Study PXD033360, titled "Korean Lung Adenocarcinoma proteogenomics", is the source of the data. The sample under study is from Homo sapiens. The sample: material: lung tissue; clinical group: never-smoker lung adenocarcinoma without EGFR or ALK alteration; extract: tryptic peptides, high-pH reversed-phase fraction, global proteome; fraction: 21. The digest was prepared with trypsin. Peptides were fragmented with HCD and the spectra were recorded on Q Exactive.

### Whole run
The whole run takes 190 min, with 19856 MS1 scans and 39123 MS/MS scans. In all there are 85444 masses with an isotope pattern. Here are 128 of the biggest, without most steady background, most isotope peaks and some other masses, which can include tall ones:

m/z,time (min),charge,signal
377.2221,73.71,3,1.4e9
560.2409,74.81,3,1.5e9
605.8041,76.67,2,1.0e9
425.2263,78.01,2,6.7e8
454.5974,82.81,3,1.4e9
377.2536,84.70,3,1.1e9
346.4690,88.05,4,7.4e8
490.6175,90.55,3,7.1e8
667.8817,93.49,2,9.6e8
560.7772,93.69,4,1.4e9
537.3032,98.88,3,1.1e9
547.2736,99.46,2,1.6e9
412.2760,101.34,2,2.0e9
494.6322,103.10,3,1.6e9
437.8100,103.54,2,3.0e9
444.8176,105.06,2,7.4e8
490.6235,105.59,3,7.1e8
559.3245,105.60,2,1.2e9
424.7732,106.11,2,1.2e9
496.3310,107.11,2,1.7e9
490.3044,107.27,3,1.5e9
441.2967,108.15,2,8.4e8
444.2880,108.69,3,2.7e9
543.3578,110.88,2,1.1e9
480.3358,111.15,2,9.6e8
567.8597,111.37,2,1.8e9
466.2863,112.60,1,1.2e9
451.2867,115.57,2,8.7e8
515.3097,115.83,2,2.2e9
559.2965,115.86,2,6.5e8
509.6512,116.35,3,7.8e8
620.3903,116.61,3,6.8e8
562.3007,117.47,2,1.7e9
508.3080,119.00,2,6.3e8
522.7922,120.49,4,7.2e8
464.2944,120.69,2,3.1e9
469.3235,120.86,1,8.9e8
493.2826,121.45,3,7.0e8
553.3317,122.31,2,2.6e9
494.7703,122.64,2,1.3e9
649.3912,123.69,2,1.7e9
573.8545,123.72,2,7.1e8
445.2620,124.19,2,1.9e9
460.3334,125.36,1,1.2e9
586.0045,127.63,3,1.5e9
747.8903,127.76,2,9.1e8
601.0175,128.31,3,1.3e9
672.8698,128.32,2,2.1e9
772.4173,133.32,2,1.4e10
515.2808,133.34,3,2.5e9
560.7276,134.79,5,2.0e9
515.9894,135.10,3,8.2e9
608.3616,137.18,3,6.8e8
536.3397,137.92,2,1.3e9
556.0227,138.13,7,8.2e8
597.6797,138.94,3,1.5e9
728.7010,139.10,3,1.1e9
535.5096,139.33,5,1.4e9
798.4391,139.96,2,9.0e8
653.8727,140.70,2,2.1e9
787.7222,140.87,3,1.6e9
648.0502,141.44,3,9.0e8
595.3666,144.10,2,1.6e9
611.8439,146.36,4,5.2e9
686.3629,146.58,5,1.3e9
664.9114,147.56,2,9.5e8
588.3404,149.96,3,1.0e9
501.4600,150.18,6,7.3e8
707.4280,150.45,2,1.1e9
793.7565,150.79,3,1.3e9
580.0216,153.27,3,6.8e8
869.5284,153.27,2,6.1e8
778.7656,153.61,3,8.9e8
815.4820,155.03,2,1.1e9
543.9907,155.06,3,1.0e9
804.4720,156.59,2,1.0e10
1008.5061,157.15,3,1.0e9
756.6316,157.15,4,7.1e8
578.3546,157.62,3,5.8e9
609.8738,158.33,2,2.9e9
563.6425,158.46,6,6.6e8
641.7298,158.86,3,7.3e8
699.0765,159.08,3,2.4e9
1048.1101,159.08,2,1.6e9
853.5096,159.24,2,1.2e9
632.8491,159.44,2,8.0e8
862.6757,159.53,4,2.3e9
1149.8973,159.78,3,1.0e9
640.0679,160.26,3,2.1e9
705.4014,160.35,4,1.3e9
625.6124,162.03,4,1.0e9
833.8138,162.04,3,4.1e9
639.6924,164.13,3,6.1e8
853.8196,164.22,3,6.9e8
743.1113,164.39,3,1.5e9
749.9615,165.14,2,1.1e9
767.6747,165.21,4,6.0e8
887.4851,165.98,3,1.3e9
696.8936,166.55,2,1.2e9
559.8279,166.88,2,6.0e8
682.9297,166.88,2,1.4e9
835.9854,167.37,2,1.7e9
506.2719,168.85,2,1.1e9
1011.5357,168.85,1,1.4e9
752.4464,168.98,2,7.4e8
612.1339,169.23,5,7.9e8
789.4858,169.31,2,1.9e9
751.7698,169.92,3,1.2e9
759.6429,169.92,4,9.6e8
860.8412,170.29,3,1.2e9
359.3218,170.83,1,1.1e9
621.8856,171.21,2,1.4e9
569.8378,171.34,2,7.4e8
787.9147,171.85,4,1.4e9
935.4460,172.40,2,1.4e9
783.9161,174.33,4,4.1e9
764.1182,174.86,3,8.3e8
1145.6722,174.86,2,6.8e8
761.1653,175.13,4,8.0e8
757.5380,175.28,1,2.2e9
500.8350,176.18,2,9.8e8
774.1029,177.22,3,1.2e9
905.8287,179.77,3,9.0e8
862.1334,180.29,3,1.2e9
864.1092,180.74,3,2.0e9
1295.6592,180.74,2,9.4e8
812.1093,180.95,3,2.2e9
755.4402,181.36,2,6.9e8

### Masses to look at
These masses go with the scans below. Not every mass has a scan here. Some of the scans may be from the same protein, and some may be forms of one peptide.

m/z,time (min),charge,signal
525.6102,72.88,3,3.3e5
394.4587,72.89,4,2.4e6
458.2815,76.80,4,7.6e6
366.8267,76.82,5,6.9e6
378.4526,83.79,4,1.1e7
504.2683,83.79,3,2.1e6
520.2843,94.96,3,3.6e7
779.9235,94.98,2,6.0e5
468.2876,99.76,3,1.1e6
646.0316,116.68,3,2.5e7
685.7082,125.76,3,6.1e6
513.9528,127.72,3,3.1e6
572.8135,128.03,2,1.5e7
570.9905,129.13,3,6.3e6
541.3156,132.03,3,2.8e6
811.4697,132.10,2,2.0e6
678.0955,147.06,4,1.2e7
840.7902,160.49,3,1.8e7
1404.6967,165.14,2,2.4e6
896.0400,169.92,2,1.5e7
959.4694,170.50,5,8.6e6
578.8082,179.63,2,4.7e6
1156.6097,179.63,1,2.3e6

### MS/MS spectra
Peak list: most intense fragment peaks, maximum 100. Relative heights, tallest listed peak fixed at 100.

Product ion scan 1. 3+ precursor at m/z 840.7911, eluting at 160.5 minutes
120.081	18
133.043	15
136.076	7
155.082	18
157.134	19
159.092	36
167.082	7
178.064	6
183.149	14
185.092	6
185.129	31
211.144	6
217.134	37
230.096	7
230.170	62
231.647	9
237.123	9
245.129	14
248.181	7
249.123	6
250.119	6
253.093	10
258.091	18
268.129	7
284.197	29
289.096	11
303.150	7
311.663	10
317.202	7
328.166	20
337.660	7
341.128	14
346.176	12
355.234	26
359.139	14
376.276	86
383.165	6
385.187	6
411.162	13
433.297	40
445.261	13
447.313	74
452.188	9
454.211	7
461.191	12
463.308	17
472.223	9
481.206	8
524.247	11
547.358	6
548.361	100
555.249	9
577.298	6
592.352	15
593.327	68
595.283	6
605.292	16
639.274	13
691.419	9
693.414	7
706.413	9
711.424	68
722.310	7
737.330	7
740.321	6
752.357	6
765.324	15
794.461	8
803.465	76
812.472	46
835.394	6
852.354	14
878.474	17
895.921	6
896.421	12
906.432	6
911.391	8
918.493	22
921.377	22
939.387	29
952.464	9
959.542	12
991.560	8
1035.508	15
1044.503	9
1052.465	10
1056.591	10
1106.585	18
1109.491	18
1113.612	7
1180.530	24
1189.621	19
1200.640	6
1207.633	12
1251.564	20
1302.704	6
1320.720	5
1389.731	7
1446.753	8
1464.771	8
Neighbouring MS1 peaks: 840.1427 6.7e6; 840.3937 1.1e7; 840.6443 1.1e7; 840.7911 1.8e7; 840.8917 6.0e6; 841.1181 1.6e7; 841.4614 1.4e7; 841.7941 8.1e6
Match: ALVAIGTHDLDTLSGPFTYTAK(+229.16), 99%
Peak annotations: 376.276: y1; 447.313: y2; 548.361: y3; 711.424: y4; 812.472: y5; 959.542: y6; 1056.591: y7; 1113.612: y8; 1200.640: y9; 185.129: b2; 284.197: b3; 355.234: b4; 878.474: b9; 991.560: b10; 1106.585: b11; 1207.633: b12; 1320.720: b13; 1464.771: b15; 693.414: y4-H2O; 794.461: y5-H2O; 1189.621: b12-H2O; 1302.704: b13-H2O; 1389.731: b14-H2O; 1446.753: b15-H2O; 157.134: a2; 328.166: int PFT-H2O; 346.176: int PFT; 411.162: int GTHD; 481.206: int HDLD; 120.081: F immonium; 136.076: Y immonium; 230.170: tag ion

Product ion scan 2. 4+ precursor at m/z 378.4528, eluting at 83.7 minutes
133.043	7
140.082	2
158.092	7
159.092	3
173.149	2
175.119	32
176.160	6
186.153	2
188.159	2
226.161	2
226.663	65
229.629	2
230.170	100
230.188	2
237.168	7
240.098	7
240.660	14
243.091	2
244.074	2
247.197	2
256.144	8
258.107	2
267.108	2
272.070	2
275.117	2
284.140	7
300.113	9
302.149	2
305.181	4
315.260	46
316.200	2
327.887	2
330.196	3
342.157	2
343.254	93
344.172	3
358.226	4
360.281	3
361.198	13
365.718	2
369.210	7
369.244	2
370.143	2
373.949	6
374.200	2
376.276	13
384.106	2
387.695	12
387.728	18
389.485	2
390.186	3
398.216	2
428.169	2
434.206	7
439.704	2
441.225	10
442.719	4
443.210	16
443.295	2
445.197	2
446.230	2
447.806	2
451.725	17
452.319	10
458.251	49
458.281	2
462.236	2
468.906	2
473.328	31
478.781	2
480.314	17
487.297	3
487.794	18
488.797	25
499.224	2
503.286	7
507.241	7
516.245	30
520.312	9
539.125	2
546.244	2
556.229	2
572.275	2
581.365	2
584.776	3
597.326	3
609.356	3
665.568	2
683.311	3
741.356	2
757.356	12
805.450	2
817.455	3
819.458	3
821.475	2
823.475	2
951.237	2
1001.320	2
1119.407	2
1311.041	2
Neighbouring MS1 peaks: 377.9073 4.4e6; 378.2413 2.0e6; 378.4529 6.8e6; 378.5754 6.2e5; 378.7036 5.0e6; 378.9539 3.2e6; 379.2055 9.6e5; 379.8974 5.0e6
Match: (+229.16)-LHEQC(+57.02)RPWR, 99%
Peak annotations: 175.119: y1; 361.198: y2; 458.251: y3; 229.629: y3(2+); 387.695: y5(2+); 451.725: y6(2+); 516.245: y7(2+); 584.776: y8(2+); 390.186: y8(3+); 343.254: b1; 480.314: b2; 240.660: b2(2+); 609.356: b3; 305.181: b3(2+); 369.210: b4(2+); 446.230: b8(3+); 158.092: y1-NH3; 344.172: y2-NH3; 441.225: y3-NH3; 597.326: y4-NH3; 757.356: y5-NH3; 443.210: y6-NH3(2+); 507.241: y7-H2O(2+); 315.260: a1; 452.319: a2; 581.365: a3; 373.949: parent-H2O(4+); 374.200: parent-NH3(4+); 240.098: int EQ-H2O; 256.144: int PW-CO; 258.107: int EQ; 267.108: int HE; 284.140: int PW; 445.197: int QC(+57.02)R; 133.043: C(cam) immonium; 159.092: W immonium; 230.170: tag ion

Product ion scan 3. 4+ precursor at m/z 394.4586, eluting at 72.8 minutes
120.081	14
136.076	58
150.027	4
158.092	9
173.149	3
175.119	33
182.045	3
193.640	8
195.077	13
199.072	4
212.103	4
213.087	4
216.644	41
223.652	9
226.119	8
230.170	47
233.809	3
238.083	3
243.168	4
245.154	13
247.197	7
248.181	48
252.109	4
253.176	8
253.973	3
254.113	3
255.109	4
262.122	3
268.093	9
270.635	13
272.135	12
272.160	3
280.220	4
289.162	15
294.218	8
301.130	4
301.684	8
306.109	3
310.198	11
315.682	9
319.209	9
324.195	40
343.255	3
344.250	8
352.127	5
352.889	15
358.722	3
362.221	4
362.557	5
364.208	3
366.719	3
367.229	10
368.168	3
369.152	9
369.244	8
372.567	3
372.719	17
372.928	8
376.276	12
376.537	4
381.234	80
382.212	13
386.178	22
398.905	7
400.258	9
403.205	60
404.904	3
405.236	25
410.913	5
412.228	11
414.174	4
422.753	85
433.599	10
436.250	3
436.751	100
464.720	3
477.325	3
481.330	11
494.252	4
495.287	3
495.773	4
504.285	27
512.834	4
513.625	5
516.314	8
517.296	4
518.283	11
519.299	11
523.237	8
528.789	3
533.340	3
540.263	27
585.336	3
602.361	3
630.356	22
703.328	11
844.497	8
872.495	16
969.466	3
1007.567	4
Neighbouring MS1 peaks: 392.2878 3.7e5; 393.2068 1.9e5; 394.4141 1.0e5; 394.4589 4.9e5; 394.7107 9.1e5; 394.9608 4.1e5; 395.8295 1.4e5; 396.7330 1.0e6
Match: (+229.16)-RFNPQYHNNR, 99%
Peak annotations: 175.119: y1; 289.162: y2; 403.205: y3; 540.263: y4; 270.635: y4(2+); 703.328: y5; 464.720: y7(2+); 193.640: b1(2+); 533.340: b2; 324.195: b3(2+); 372.719: b4(2+); 872.495: b5; 436.751: b5(2+); 518.283: b6(2+); 158.092: y1-NH3; 272.135: y2-NH3; 386.178: y3-NH3; 523.237: y4-NH3; 262.122: y4-NH3(2+); 516.314: b2-NH3; 630.356: b3-NH3; 315.682: b3-NH3(2+); 364.208: b4-NH3(2+); 844.497: a5; 212.103: int NP; 226.119: int PQ; 252.109: int HN; 301.130: int YH; 120.081: F immonium; 136.076: Y immonium; 230.170: tag ion

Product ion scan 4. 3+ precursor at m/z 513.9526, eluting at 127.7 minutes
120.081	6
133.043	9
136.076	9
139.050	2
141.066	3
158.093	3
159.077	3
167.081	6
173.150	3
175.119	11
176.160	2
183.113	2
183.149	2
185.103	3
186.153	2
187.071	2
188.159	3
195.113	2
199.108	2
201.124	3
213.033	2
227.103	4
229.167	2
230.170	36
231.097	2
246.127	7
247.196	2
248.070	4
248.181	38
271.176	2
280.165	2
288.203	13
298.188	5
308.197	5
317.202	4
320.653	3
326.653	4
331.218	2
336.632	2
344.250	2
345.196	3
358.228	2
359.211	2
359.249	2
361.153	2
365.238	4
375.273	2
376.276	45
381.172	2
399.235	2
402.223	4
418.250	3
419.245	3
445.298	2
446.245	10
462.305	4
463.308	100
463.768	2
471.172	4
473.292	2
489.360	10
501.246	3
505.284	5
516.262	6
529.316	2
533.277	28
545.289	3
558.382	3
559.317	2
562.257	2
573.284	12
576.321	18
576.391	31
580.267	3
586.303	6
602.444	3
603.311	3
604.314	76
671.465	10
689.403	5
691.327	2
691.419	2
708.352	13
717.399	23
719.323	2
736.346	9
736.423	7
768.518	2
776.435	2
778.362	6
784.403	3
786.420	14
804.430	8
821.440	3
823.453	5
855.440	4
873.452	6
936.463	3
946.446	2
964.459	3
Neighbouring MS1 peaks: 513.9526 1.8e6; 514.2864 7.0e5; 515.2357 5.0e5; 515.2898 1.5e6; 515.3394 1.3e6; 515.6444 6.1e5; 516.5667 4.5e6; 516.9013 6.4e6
Match: (+229.16)-SESALSC(+57.02)LSK(+229.16), 99%
Peak annotations: 376.276: y1; 463.308: y2; 576.391: y3; 736.423: y4; 823.453: y5; 317.202: b1; 446.245: b2; 533.277: b3; 604.314: b4; 717.399: b5; 804.430: b6; 964.459: b7; 359.249: y1-NH3; 445.298: y2-H2O; 558.382: y3-H2O; 586.303: b4-H2O; 786.420: b6-H2O; 946.446: b7-H2O; 418.250: a2; 505.284: a3; 576.321: a4; 689.403: a5; 776.435: a6; 936.463: a7; 141.066: int SA-H2O; 159.077: int SA; 183.113: int LS-H2O; 201.124: int LS; 248.070: int SC(+57.02); 361.153: int LSC(+57.02); 133.043: C(cam) immonium; 230.170: tag ion

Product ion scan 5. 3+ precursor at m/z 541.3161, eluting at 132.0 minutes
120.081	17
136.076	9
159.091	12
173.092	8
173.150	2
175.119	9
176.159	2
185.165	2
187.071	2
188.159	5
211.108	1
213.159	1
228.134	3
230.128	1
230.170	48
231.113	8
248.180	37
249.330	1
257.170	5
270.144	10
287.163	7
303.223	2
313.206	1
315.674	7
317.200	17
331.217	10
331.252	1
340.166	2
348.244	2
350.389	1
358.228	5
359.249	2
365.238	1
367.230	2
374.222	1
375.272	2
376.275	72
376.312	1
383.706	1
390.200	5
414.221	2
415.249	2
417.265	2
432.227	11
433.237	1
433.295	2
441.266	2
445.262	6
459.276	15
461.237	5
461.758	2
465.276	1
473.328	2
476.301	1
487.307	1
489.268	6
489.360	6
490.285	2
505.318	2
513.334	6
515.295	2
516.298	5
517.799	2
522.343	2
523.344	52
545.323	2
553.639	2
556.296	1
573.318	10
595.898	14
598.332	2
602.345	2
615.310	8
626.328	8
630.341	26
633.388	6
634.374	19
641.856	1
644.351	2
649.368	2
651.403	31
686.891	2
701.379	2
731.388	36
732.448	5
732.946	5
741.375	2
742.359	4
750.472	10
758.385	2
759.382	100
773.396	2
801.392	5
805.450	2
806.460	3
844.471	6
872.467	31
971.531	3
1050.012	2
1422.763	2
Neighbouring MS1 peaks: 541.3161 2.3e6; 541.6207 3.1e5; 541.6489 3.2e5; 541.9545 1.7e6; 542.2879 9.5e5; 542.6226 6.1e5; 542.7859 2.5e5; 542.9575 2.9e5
Match: (+229.16)-TQNGEIVQFK(+229.16), 99%
Peak annotations: 376.275: y1; 523.344: y2; 651.403: y3; 750.472: y4; 331.217: b1; 459.276: b2; 573.318: b3; 630.341: b4; 759.382: b5; 872.467: b6; 971.531: b7; 359.249: y1-NH3; 633.388: y3-H2O; 634.374: y3-NH3; 367.230: y4-NH3(2+); 441.266: b2-H2O; 556.296: b3-NH3; 741.375: b5-H2O; 742.359: b5-NH3; 303.223: a1; 545.323: a3; 602.345: a4; 731.388: a5; 844.471: a6; 185.165: int IV-CO; 187.071: int GE; 213.159: int IV; 228.134: int VQ; 120.081: F immonium; 230.170: tag ion

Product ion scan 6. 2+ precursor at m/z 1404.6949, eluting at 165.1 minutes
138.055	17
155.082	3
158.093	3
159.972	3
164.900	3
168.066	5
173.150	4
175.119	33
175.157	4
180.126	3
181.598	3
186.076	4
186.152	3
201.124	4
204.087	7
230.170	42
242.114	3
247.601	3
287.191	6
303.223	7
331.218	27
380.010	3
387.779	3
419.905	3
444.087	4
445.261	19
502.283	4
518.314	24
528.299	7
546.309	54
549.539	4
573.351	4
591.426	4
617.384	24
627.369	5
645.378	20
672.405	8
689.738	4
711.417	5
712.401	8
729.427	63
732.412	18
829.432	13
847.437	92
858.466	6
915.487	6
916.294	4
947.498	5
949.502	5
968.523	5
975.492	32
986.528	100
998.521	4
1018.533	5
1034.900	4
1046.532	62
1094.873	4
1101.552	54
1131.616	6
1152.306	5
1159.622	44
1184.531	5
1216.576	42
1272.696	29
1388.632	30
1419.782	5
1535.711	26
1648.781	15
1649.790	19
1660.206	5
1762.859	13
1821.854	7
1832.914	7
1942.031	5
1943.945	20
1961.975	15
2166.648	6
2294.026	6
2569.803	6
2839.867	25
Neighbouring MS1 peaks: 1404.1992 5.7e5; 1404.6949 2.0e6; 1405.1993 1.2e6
Match: (+229.16)-TGGTVSDQALLFGDDDAGEGPSSLIR selected as M+1, 99%
Peak annotations: 175.119: y1; 672.405: y6; 729.427: y7; 858.466: y8; 915.487: y9; 986.528: y10; 1101.552: y11; 1216.576: y12; 1388.632: y14; 1535.711: y15; 1648.781: y16; 1832.914: y18; 331.218: b1; 445.261: b3; 546.309: b4; 645.378: b5; 732.412: b6; 847.437: b7; 975.492: b8; 1046.532: b9; 1159.622: b10; 1272.696: b11; 1419.782: b12; 1821.854: b16; 158.093: y1-NH3; 711.417: y7-H2O; 712.401: y7-NH3; 968.523: y10-H2O; 1943.945: y19-NH3; 528.299: b4-H2O; 627.369: b5-H2O; 829.432: b7-H2O; 303.223: a1; 518.314: a4; 617.384: a5; 947.498: a8; 1018.533: a9; 1131.616: a10; 155.082: int GP; 201.124: int TV; 242.114: int GPS; 230.170: tag ion; 1649.790: y16 isotope

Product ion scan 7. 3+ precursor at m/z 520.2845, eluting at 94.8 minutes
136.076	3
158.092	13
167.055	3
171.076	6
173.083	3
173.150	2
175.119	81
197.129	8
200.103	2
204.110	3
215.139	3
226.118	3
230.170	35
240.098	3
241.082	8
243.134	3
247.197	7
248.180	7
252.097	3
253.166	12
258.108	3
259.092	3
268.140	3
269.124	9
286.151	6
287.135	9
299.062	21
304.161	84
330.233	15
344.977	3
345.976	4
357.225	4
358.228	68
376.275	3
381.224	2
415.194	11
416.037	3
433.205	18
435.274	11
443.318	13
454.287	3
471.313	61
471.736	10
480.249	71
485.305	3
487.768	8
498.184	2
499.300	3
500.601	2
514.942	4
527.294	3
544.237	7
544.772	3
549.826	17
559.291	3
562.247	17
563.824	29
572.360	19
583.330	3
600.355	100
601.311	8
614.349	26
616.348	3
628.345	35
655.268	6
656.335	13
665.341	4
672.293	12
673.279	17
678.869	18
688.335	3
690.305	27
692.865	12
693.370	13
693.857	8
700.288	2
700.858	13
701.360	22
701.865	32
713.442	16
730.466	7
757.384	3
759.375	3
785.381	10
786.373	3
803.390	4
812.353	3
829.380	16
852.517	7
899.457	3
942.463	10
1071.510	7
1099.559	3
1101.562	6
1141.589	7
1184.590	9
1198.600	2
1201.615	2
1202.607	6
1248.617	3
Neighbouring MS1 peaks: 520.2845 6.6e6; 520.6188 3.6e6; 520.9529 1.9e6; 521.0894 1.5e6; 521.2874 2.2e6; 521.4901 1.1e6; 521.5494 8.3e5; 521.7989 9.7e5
Match: (+229.16)-QLELRQEEER, 99%
Peak annotations: 175.119: y1; 304.161: y2; 433.205: y3; 562.247: y4; 690.305: y5; 480.249: y7(2+); 544.772: y8(2+); 1201.615: y9; 601.311: y9(2+); 358.228: b1; 471.313: b2; 600.355: b3; 713.442: b4; 435.274: b5(2+); 499.300: b6(2+); 563.824: b7(2+); 628.345: b8(2+); 692.865: b9(2+); 158.092: y1-NH3; 286.151: y2-H2O; 287.135: y2-NH3; 415.194: y3-H2O; 544.237: y4-H2O; 672.293: y5-H2O; 673.279: y5-NH3; 829.380: y6-NH3; 942.463: y7-NH3; 471.736: y7-NH3(2+); 1071.510: y8-NH3; 1184.590: y9-NH3; 454.287: b2-NH3; 583.330: b3-NH3; 852.517: b5-NH3; 330.233: a1; 443.318: a2; 572.360: a3; 215.139: int LE-CO; 240.098: int QE-H2O; 241.082: int EE-H2O; 243.134: int LE; 258.108: int QE; 259.092: int EE; 527.294: int ELRQ; 230.170: tag ion; 693.370: b9(2+) isotope

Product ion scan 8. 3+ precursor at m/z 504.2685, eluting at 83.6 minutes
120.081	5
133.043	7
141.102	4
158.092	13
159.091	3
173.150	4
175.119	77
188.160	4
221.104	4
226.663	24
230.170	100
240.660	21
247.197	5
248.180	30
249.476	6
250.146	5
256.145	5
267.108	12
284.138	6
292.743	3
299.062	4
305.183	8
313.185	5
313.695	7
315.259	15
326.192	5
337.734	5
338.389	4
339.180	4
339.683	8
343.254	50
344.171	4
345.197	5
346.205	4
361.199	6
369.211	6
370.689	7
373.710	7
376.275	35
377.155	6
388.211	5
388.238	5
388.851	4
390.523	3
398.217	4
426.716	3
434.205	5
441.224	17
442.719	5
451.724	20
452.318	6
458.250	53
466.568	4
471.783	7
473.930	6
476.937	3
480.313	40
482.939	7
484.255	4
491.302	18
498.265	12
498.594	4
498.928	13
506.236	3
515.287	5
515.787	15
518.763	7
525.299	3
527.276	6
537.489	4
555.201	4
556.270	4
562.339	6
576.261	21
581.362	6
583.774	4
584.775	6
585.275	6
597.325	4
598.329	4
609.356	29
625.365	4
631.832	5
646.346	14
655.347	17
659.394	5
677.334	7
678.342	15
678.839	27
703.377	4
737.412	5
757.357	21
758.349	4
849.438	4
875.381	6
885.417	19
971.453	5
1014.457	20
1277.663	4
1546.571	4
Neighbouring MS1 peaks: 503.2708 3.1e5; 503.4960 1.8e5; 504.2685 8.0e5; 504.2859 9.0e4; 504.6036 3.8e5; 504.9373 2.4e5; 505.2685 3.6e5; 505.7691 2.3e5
Same neutral mass as scan 2, at another charge and at about the same time. The peaks in common include scan 2's b3, b3(2+), b4(2+), y1, y2, y3, y6(2+) and y8(2+).
Match: (+229.16)-LHEQC(+57.02)RPWR, 99%
Peak annotations: 175.119: y1; 361.199: y2; 458.250: y3; 451.724: y6(2+); 584.775: y8(2+); 343.254: b1; 480.313: b2; 240.660: b2(2+); 609.356: b3; 305.183: b3(2+); 737.412: b4; 369.211: b4(2+); 527.276: b6(2+); 158.092: y1-NH3; 344.171: y2-NH3; 441.224: y3-NH3; 597.325: y4-NH3; 757.357: y5-NH3; 885.417: y6-NH3; 1014.457: y7-NH3; 576.261: y8-NH3(2+); 518.763: b6-NH3(2+); 315.259: a1; 452.318: a2; 581.362: a3; 498.265: parent-H2O(3+); 498.594: parent-NH3(3+); 256.145: int PW-CO; 267.108: int HE; 284.138: int PW; 555.201: int HEQC(+57.02); 133.043: C(cam) immonium; 159.091: W immonium; 230.170: tag ion; 585.275: y8(2+) isotope

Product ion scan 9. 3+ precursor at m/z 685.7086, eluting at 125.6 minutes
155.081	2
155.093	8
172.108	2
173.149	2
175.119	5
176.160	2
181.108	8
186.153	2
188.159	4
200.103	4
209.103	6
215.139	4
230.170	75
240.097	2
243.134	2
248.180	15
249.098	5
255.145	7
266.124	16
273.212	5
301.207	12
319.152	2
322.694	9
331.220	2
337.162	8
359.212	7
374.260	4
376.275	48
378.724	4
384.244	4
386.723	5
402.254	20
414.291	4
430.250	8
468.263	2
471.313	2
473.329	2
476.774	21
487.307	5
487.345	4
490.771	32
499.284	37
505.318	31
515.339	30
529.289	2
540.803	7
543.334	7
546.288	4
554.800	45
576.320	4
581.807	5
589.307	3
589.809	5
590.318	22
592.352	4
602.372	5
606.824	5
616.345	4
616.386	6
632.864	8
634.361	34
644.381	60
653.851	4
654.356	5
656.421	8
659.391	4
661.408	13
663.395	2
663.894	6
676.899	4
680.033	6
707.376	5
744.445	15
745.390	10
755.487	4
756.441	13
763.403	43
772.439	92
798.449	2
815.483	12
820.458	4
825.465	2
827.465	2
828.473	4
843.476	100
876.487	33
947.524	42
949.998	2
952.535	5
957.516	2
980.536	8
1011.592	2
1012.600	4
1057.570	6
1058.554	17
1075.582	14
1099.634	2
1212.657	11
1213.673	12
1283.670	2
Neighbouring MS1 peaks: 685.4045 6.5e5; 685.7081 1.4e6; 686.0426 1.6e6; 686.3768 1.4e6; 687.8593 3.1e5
Match: (+229.16)-ATLEQAHQALEEEK(+229.16), 99%
Peak annotations: 376.275: y1; 505.318: y2; 634.361: y3; 763.403: y4; 876.487: y5; 947.524: y6; 1075.582: y7; 606.824: y8(2+); 1283.670: y9; 301.207: b1; 402.254: b2; 515.339: b3; 644.381: b4; 772.439: b5; 843.476: b6; 980.536: b7; 490.771: b7(2+); 554.800: b8(2+); 590.318: b9(2+); 487.307: y2-H2O; 616.345: y3-H2O; 745.390: y4-H2O; 1057.570: y7-H2O; 1058.554: y7-NH3; 529.289: y7-H2O(2+); 384.244: b2-H2O; 825.465: b6-H2O; 546.288: b8-NH3(2+); 581.807: b9-NH3(2+); 273.212: a1; 374.260: a2; 487.345: a3; 616.386: a4; 744.445: a5; 815.483: a6; 952.535: a7; 680.033: parent-NH3(3+); 172.108: int QA-CO; 181.108: int AH-CO; 200.103: int QA; 209.103: int AH; 215.139: int TL; 243.134: int LE; 266.124: int HQ; 337.162: int QAH; 230.170: tag ion
Probable second peptide in the scan: (+229.16)-EALLVANGTPR [z=2] - 175.119: y1; 430.250: b2; 543.334: b3; 656.421: b4; 755.487: b5; 1011.592: y10

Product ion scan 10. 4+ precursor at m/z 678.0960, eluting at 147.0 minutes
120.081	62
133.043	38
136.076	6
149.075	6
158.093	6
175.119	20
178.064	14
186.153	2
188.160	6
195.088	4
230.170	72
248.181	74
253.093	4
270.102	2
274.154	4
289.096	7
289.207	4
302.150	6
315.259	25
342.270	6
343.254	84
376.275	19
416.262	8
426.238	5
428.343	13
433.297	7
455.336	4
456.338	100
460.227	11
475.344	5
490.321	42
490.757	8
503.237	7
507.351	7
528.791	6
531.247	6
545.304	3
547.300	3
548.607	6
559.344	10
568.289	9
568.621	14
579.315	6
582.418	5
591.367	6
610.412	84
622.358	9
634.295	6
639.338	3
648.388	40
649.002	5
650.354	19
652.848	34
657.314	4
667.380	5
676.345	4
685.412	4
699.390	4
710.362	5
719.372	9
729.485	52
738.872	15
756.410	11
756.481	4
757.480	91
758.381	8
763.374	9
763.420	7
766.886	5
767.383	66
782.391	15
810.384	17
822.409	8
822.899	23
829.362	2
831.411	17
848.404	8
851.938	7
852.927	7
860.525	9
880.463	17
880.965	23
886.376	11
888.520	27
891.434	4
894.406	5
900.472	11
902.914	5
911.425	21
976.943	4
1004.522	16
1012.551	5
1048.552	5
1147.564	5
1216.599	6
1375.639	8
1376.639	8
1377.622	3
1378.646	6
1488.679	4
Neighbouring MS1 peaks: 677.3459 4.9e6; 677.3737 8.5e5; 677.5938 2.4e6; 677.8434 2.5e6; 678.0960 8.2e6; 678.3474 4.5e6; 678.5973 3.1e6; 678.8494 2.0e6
Match: (+229.16)-IIPGFMC(+57.02)QGGDFTRHN(+0.98)GTGGK(+229.16), 99%
Peak annotations: 376.275: y1; 433.297: y2; 490.321: y3; 591.367: y4; 648.388: y5; 763.420: y6; 900.472: y7; 528.791: y8(2+); 579.315: y9(2+); 652.848: y10(2+); 710.362: y11(2+); 738.872: y12(2+); 767.383: y13(2+); 831.411: y14(2+); 911.425: y15(2+); 976.943: y16(2+); 343.254: b1; 456.338: b2; 610.412: b4; 757.480: b5; 888.520: b6; 1048.552: b7; 758.381: y13-H2O(2+); 822.409: y14-H2O(2+); 822.899: y14-NH3(2+); 902.914: y15-NH3(2+); 1216.599: b9-NH3; 315.259: a1; 428.343: a2; 582.418: a4; 729.485: a5; 860.525: a6; 253.093: int HN(+0.98); 289.096: int C(+57.02)Q; 302.150: int PGF; 120.081: F immonium; 133.043: C(cam) immonium; 230.170: tag ion

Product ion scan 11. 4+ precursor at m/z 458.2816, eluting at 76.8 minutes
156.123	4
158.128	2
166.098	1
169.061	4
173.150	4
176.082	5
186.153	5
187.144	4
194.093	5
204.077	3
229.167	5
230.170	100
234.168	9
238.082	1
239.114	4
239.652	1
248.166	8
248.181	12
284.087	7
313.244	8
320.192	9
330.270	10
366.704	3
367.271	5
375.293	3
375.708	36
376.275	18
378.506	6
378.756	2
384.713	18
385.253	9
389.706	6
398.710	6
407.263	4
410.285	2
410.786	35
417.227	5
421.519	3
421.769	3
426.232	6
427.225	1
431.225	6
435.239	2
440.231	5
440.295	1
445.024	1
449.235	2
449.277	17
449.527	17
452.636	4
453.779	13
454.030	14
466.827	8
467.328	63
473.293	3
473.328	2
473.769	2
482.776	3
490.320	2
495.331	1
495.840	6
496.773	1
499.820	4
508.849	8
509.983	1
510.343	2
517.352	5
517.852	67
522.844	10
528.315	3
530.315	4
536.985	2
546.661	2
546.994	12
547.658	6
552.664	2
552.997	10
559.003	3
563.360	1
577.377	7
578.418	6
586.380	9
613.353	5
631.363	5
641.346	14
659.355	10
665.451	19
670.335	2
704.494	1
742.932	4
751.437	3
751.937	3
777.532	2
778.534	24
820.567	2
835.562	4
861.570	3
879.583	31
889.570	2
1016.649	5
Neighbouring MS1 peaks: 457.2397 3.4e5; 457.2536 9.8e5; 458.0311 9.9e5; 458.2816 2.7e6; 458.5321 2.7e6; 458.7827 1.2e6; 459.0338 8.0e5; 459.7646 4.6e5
Match: EGDK(+229.16)HTLSK(+229.16)K(+229.16), 99%
Peak annotations: 376.275: y1; 367.271: y2(2+); 820.567: y3; 410.786: y3(2+); 467.328: y4(2+); 517.852: y5(2+); 586.380: y6(2+); 510.343: y7(3+); 659.355: b4; 398.710: b5(2+); 449.235: b6(2+); 508.849: y5-H2O(2+); 577.377: y6-H2O(2+); 169.061: b2-H2O; 284.087: b3-H2O; 641.346: b4-H2O; 389.706: b5-H2O(2+); 440.231: b6-H2O(2+); 496.773: b7-H2O(2+); 631.363: a4; 453.779: parent-H2O(4+); 454.030: parent-NH3(4+); 530.315: int GDK(+229.16); 230.170: tag ion

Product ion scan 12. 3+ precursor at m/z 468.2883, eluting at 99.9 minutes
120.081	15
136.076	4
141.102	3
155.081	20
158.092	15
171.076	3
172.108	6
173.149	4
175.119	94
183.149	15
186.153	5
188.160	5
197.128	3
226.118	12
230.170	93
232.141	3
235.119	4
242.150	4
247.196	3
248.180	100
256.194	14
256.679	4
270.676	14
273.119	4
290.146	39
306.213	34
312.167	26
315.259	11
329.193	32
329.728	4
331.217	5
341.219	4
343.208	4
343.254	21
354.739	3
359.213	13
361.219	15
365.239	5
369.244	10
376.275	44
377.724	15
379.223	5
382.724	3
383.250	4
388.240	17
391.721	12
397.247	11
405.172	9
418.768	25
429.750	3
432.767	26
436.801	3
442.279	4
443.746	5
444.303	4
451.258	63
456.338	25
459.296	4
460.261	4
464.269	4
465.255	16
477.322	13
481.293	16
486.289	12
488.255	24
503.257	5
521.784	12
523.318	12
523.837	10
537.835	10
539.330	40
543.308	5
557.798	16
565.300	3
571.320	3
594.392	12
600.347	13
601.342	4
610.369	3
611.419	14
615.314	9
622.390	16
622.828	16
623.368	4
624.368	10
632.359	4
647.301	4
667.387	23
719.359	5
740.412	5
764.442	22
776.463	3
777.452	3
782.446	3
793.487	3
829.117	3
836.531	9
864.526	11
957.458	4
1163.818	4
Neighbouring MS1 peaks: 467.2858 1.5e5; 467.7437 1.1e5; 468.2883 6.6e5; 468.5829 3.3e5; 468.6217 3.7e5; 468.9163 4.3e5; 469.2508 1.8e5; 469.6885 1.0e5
Match: (+229.16)-RPGVPGAPLPGR, 99%
Peak annotations: 175.119: y1; 232.141: y2; 329.193: y3; 442.279: y4; 539.330: y5; 610.369: y6; 667.387: y7; 764.442: y8; 382.724: y8(2+); 270.676: b3(2+); 793.487: b6; 397.247: b6(2+); 864.526: b7; 432.767: b7(2+); 481.293: b8(2+); 537.835: b9(2+); 158.092: y1-NH3; 312.167: y3-NH3; 523.318: b3-NH3; 622.390: b4-NH3; 776.463: b6-NH3; 388.240: b6-H2O(2+); 836.531: a7; 226.118: int PGA; 230.170: tag ion

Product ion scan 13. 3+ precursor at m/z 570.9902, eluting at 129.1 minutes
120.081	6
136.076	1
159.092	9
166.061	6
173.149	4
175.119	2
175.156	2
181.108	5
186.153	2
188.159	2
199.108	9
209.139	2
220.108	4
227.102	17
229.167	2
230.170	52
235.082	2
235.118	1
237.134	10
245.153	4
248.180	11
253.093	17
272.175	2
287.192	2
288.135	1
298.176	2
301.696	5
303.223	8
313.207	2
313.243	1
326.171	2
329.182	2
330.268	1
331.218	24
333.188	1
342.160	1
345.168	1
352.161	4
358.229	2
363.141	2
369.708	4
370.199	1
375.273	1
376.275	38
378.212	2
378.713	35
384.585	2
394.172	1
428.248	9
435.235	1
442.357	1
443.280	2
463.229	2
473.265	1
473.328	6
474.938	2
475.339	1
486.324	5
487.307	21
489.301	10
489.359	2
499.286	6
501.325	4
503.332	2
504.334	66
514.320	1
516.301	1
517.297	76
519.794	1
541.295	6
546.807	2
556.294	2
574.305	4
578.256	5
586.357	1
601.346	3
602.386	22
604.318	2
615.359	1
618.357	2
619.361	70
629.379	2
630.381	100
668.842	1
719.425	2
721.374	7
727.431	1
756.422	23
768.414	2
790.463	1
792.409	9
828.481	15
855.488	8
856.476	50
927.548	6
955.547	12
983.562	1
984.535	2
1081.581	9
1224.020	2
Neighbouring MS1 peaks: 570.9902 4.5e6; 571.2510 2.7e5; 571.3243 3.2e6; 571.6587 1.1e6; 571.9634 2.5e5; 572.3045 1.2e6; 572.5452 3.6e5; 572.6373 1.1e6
Match: (+229.16)-TWIPEVHDQK(+229.16), 99%
Peak annotations: 376.275: y1; 504.334: y2; 619.361: y3; 756.422: y4; 378.713: y4(2+); 855.488: y5; 428.248: y5(2+); 984.535: y6; 1081.581: y7; 541.295: y7(2+); 331.218: b1; 517.297: b2; 630.381: b3; 727.431: b4; 856.476: b5; 955.547: b6; 546.807: b7(2+); 604.318: b8(2+); 486.324: y2-H2O; 487.307: y2-NH3; 601.346: y3-H2O; 369.708: y4-H2O(2+); 370.199: y4-NH3(2+); 499.286: b2-H2O; 303.223: a1; 489.301: a2; 602.386: a3; 828.481: a5; 927.548: a6; 199.108: int PE-CO; 209.139: int VH-CO; 227.102: int PE; 237.134: int VH; 253.093: int HD; 326.171: int PEV; 352.161: int VHD; 463.229: int PEVH; 578.256: int PEVHD; 159.092: W immonium; 230.170: tag ion

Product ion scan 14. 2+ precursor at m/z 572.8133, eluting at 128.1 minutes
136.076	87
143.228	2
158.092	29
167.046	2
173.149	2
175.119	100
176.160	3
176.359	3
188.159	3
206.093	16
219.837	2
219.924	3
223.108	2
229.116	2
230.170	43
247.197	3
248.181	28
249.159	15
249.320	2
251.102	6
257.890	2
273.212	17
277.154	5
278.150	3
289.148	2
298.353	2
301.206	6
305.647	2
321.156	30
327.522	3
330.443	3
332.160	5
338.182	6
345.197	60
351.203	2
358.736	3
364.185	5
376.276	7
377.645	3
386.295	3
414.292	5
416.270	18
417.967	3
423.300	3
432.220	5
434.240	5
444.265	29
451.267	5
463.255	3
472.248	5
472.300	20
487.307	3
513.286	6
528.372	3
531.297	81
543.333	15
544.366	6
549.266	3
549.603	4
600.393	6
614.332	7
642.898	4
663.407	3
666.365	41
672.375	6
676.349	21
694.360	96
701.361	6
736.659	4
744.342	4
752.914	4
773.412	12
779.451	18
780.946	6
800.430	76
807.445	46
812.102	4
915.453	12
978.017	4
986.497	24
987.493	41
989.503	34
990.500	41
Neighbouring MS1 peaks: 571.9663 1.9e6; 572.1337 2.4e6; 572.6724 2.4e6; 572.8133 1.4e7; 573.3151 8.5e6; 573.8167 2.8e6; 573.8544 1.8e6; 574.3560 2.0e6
Match: (+229.16)-DVSYLYR, 99%
Peak annotations: 175.119: y1; 338.182: y2; 451.267: y3; 614.332: y4; 701.361: y5; 800.430: y6; 345.197: b1; 444.265: b2; 531.297: b3; 694.360: b4; 807.445: b5; 158.092: y1-NH3; 321.156: y2-NH3; 434.240: y3-NH3; 513.286: b3-H2O; 676.349: b4-H2O; 416.270: a2; 666.365: a4; 779.451: a5; 223.108: int SY-CO; 249.159: int YL-CO; 251.102: int SY; 277.154: int YL; 364.185: int SYL; 463.255: int VSYL; 136.076: Y immonium; 230.170: tag ion

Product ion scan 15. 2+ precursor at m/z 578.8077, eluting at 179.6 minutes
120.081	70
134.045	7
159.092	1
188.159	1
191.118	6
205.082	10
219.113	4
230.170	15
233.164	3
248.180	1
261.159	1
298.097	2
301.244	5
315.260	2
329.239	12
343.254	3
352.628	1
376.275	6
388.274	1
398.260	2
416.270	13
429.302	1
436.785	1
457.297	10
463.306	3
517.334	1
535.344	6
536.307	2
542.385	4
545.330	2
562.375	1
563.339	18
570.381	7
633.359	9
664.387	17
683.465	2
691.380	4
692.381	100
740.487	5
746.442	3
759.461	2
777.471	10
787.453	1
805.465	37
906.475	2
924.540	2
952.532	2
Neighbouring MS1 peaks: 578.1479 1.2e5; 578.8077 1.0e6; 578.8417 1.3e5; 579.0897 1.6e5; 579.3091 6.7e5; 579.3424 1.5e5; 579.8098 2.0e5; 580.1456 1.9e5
Match: (+229.16)-VSFELFAD, 99%
Peak annotations: 134.045: y1; 205.082: y2; 329.239: b1; 416.270: b2; 563.339: b3; 692.381: b4; 805.465: b5; 952.532: b6; 398.260: b2-H2O; 545.330: b3-H2O; 787.453: b5-H2O; 301.244: a1; 388.274: a2; 535.344: a3; 664.387: a4; 777.471: a5; 924.540: a6; 191.118: int FA-CO; 219.113: int FA; 233.164: int LF-CO; 261.159: int LF; 120.081: F immonium; 230.170: tag ion

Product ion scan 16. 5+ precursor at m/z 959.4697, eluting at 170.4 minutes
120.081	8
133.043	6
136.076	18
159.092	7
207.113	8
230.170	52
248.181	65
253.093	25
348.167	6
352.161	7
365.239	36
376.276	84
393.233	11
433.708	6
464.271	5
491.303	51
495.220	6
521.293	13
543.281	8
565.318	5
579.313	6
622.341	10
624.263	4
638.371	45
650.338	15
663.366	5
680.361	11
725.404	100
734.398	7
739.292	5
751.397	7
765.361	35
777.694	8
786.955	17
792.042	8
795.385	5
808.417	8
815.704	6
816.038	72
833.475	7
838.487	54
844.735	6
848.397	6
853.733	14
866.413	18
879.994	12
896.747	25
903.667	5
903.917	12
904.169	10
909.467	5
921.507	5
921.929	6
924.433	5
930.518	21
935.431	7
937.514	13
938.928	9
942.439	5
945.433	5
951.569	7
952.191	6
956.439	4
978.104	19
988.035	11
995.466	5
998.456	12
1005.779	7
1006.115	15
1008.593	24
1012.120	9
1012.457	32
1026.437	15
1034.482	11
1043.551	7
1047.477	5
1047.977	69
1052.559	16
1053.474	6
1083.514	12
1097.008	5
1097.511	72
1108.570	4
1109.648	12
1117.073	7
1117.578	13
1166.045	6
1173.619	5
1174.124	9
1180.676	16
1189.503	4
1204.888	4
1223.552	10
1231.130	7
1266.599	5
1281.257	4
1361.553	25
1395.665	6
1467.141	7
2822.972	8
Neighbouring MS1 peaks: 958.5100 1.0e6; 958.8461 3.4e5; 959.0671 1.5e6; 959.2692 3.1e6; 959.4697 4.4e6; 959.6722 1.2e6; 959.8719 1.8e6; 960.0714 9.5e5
Match: no confident match

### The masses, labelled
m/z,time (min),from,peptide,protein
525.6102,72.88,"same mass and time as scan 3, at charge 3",(+229.16)-RFNPQYHNNR,SPATS2L
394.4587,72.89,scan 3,(+229.16)-RFNPQYHNNR,SPATS2L
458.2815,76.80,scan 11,EGDK(+229.16)HTLSK(+229.16)K(+229.16),S100A6
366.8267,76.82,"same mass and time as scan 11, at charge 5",EGDK(+229.16)HTLSK(+229.16)K(+229.16),S100A6
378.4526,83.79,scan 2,(+229.16)-LHEQC(+57.02)RPWR,FOLR1
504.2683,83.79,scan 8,(+229.16)-LHEQC(+57.02)RPWR,FOLR1
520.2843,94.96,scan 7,(+229.16)-QLELRQEEER,NONO
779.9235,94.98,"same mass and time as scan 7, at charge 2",(+229.16)-QLELRQEEER,NONO
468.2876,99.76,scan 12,(+229.16)-RPGVPGAPLPGR,DIP2B
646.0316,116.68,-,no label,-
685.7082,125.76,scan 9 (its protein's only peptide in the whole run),(+229.16)-ATLEQAHQALEEEK(+229.16),GUCY1A1 (rests on one peptide)
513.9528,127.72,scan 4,(+229.16)-SESALSC(+57.02)LSK(+229.16),DDX24
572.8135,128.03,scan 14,(+229.16)-DVSYLYR,FOLR1
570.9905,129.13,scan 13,(+229.16)-TWIPEVHDQK(+229.16),DDX24
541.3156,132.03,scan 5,(+229.16)-TQNGEIVQFK(+229.16),DIP2B
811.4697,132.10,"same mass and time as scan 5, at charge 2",(+229.16)-TQNGEIVQFK(+229.16),DIP2B
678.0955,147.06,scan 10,(+229.16)-IIPGFMC(+57.02)QGGDFTRHN(+0.98)GTGGK(+229.16),PPIA
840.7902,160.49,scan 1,ALVAIGTHDLDTLSGPFTYTAK(+229.16),FARSB
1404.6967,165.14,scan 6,(+229.16)-TGGTVSDQALLFGDDDAGEGPSSLIR selected as M+1,DDX24
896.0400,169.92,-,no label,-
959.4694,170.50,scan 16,no label,-
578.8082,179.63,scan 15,(+229.16)-VSFELFAD,PPIA
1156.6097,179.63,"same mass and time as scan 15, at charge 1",(+229.16)-VSFELFAD,PPIA

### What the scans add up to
- Scans 2, 8 and 14: 2 peptides of Folate receptor alpha (FOLR1, P15328). These scans cover residues 53-61 and 77-83 of its 257 residues.
- Scans 4, 6 and 13: 3 peptides of ATP-dependent RNA helicase DDX24 (DDX24, Q9GZR7). These scans cover residues 179-188, 321-346 and 826-835 of its 859 residues.
- Scans 5 and 12: 2 peptides of Disco-interacting protein 2 homolog B (DIP2B, Q9P265). These scans cover residues 471-480 and 683-694 of its 1576 residues.
- Scans 10 and 15: 2 peptides of Peptidyl-prolyl cis-trans isomerase A (PPIA, P62937). These scans cover residues 20-27 and 56-76 of its 165 residues.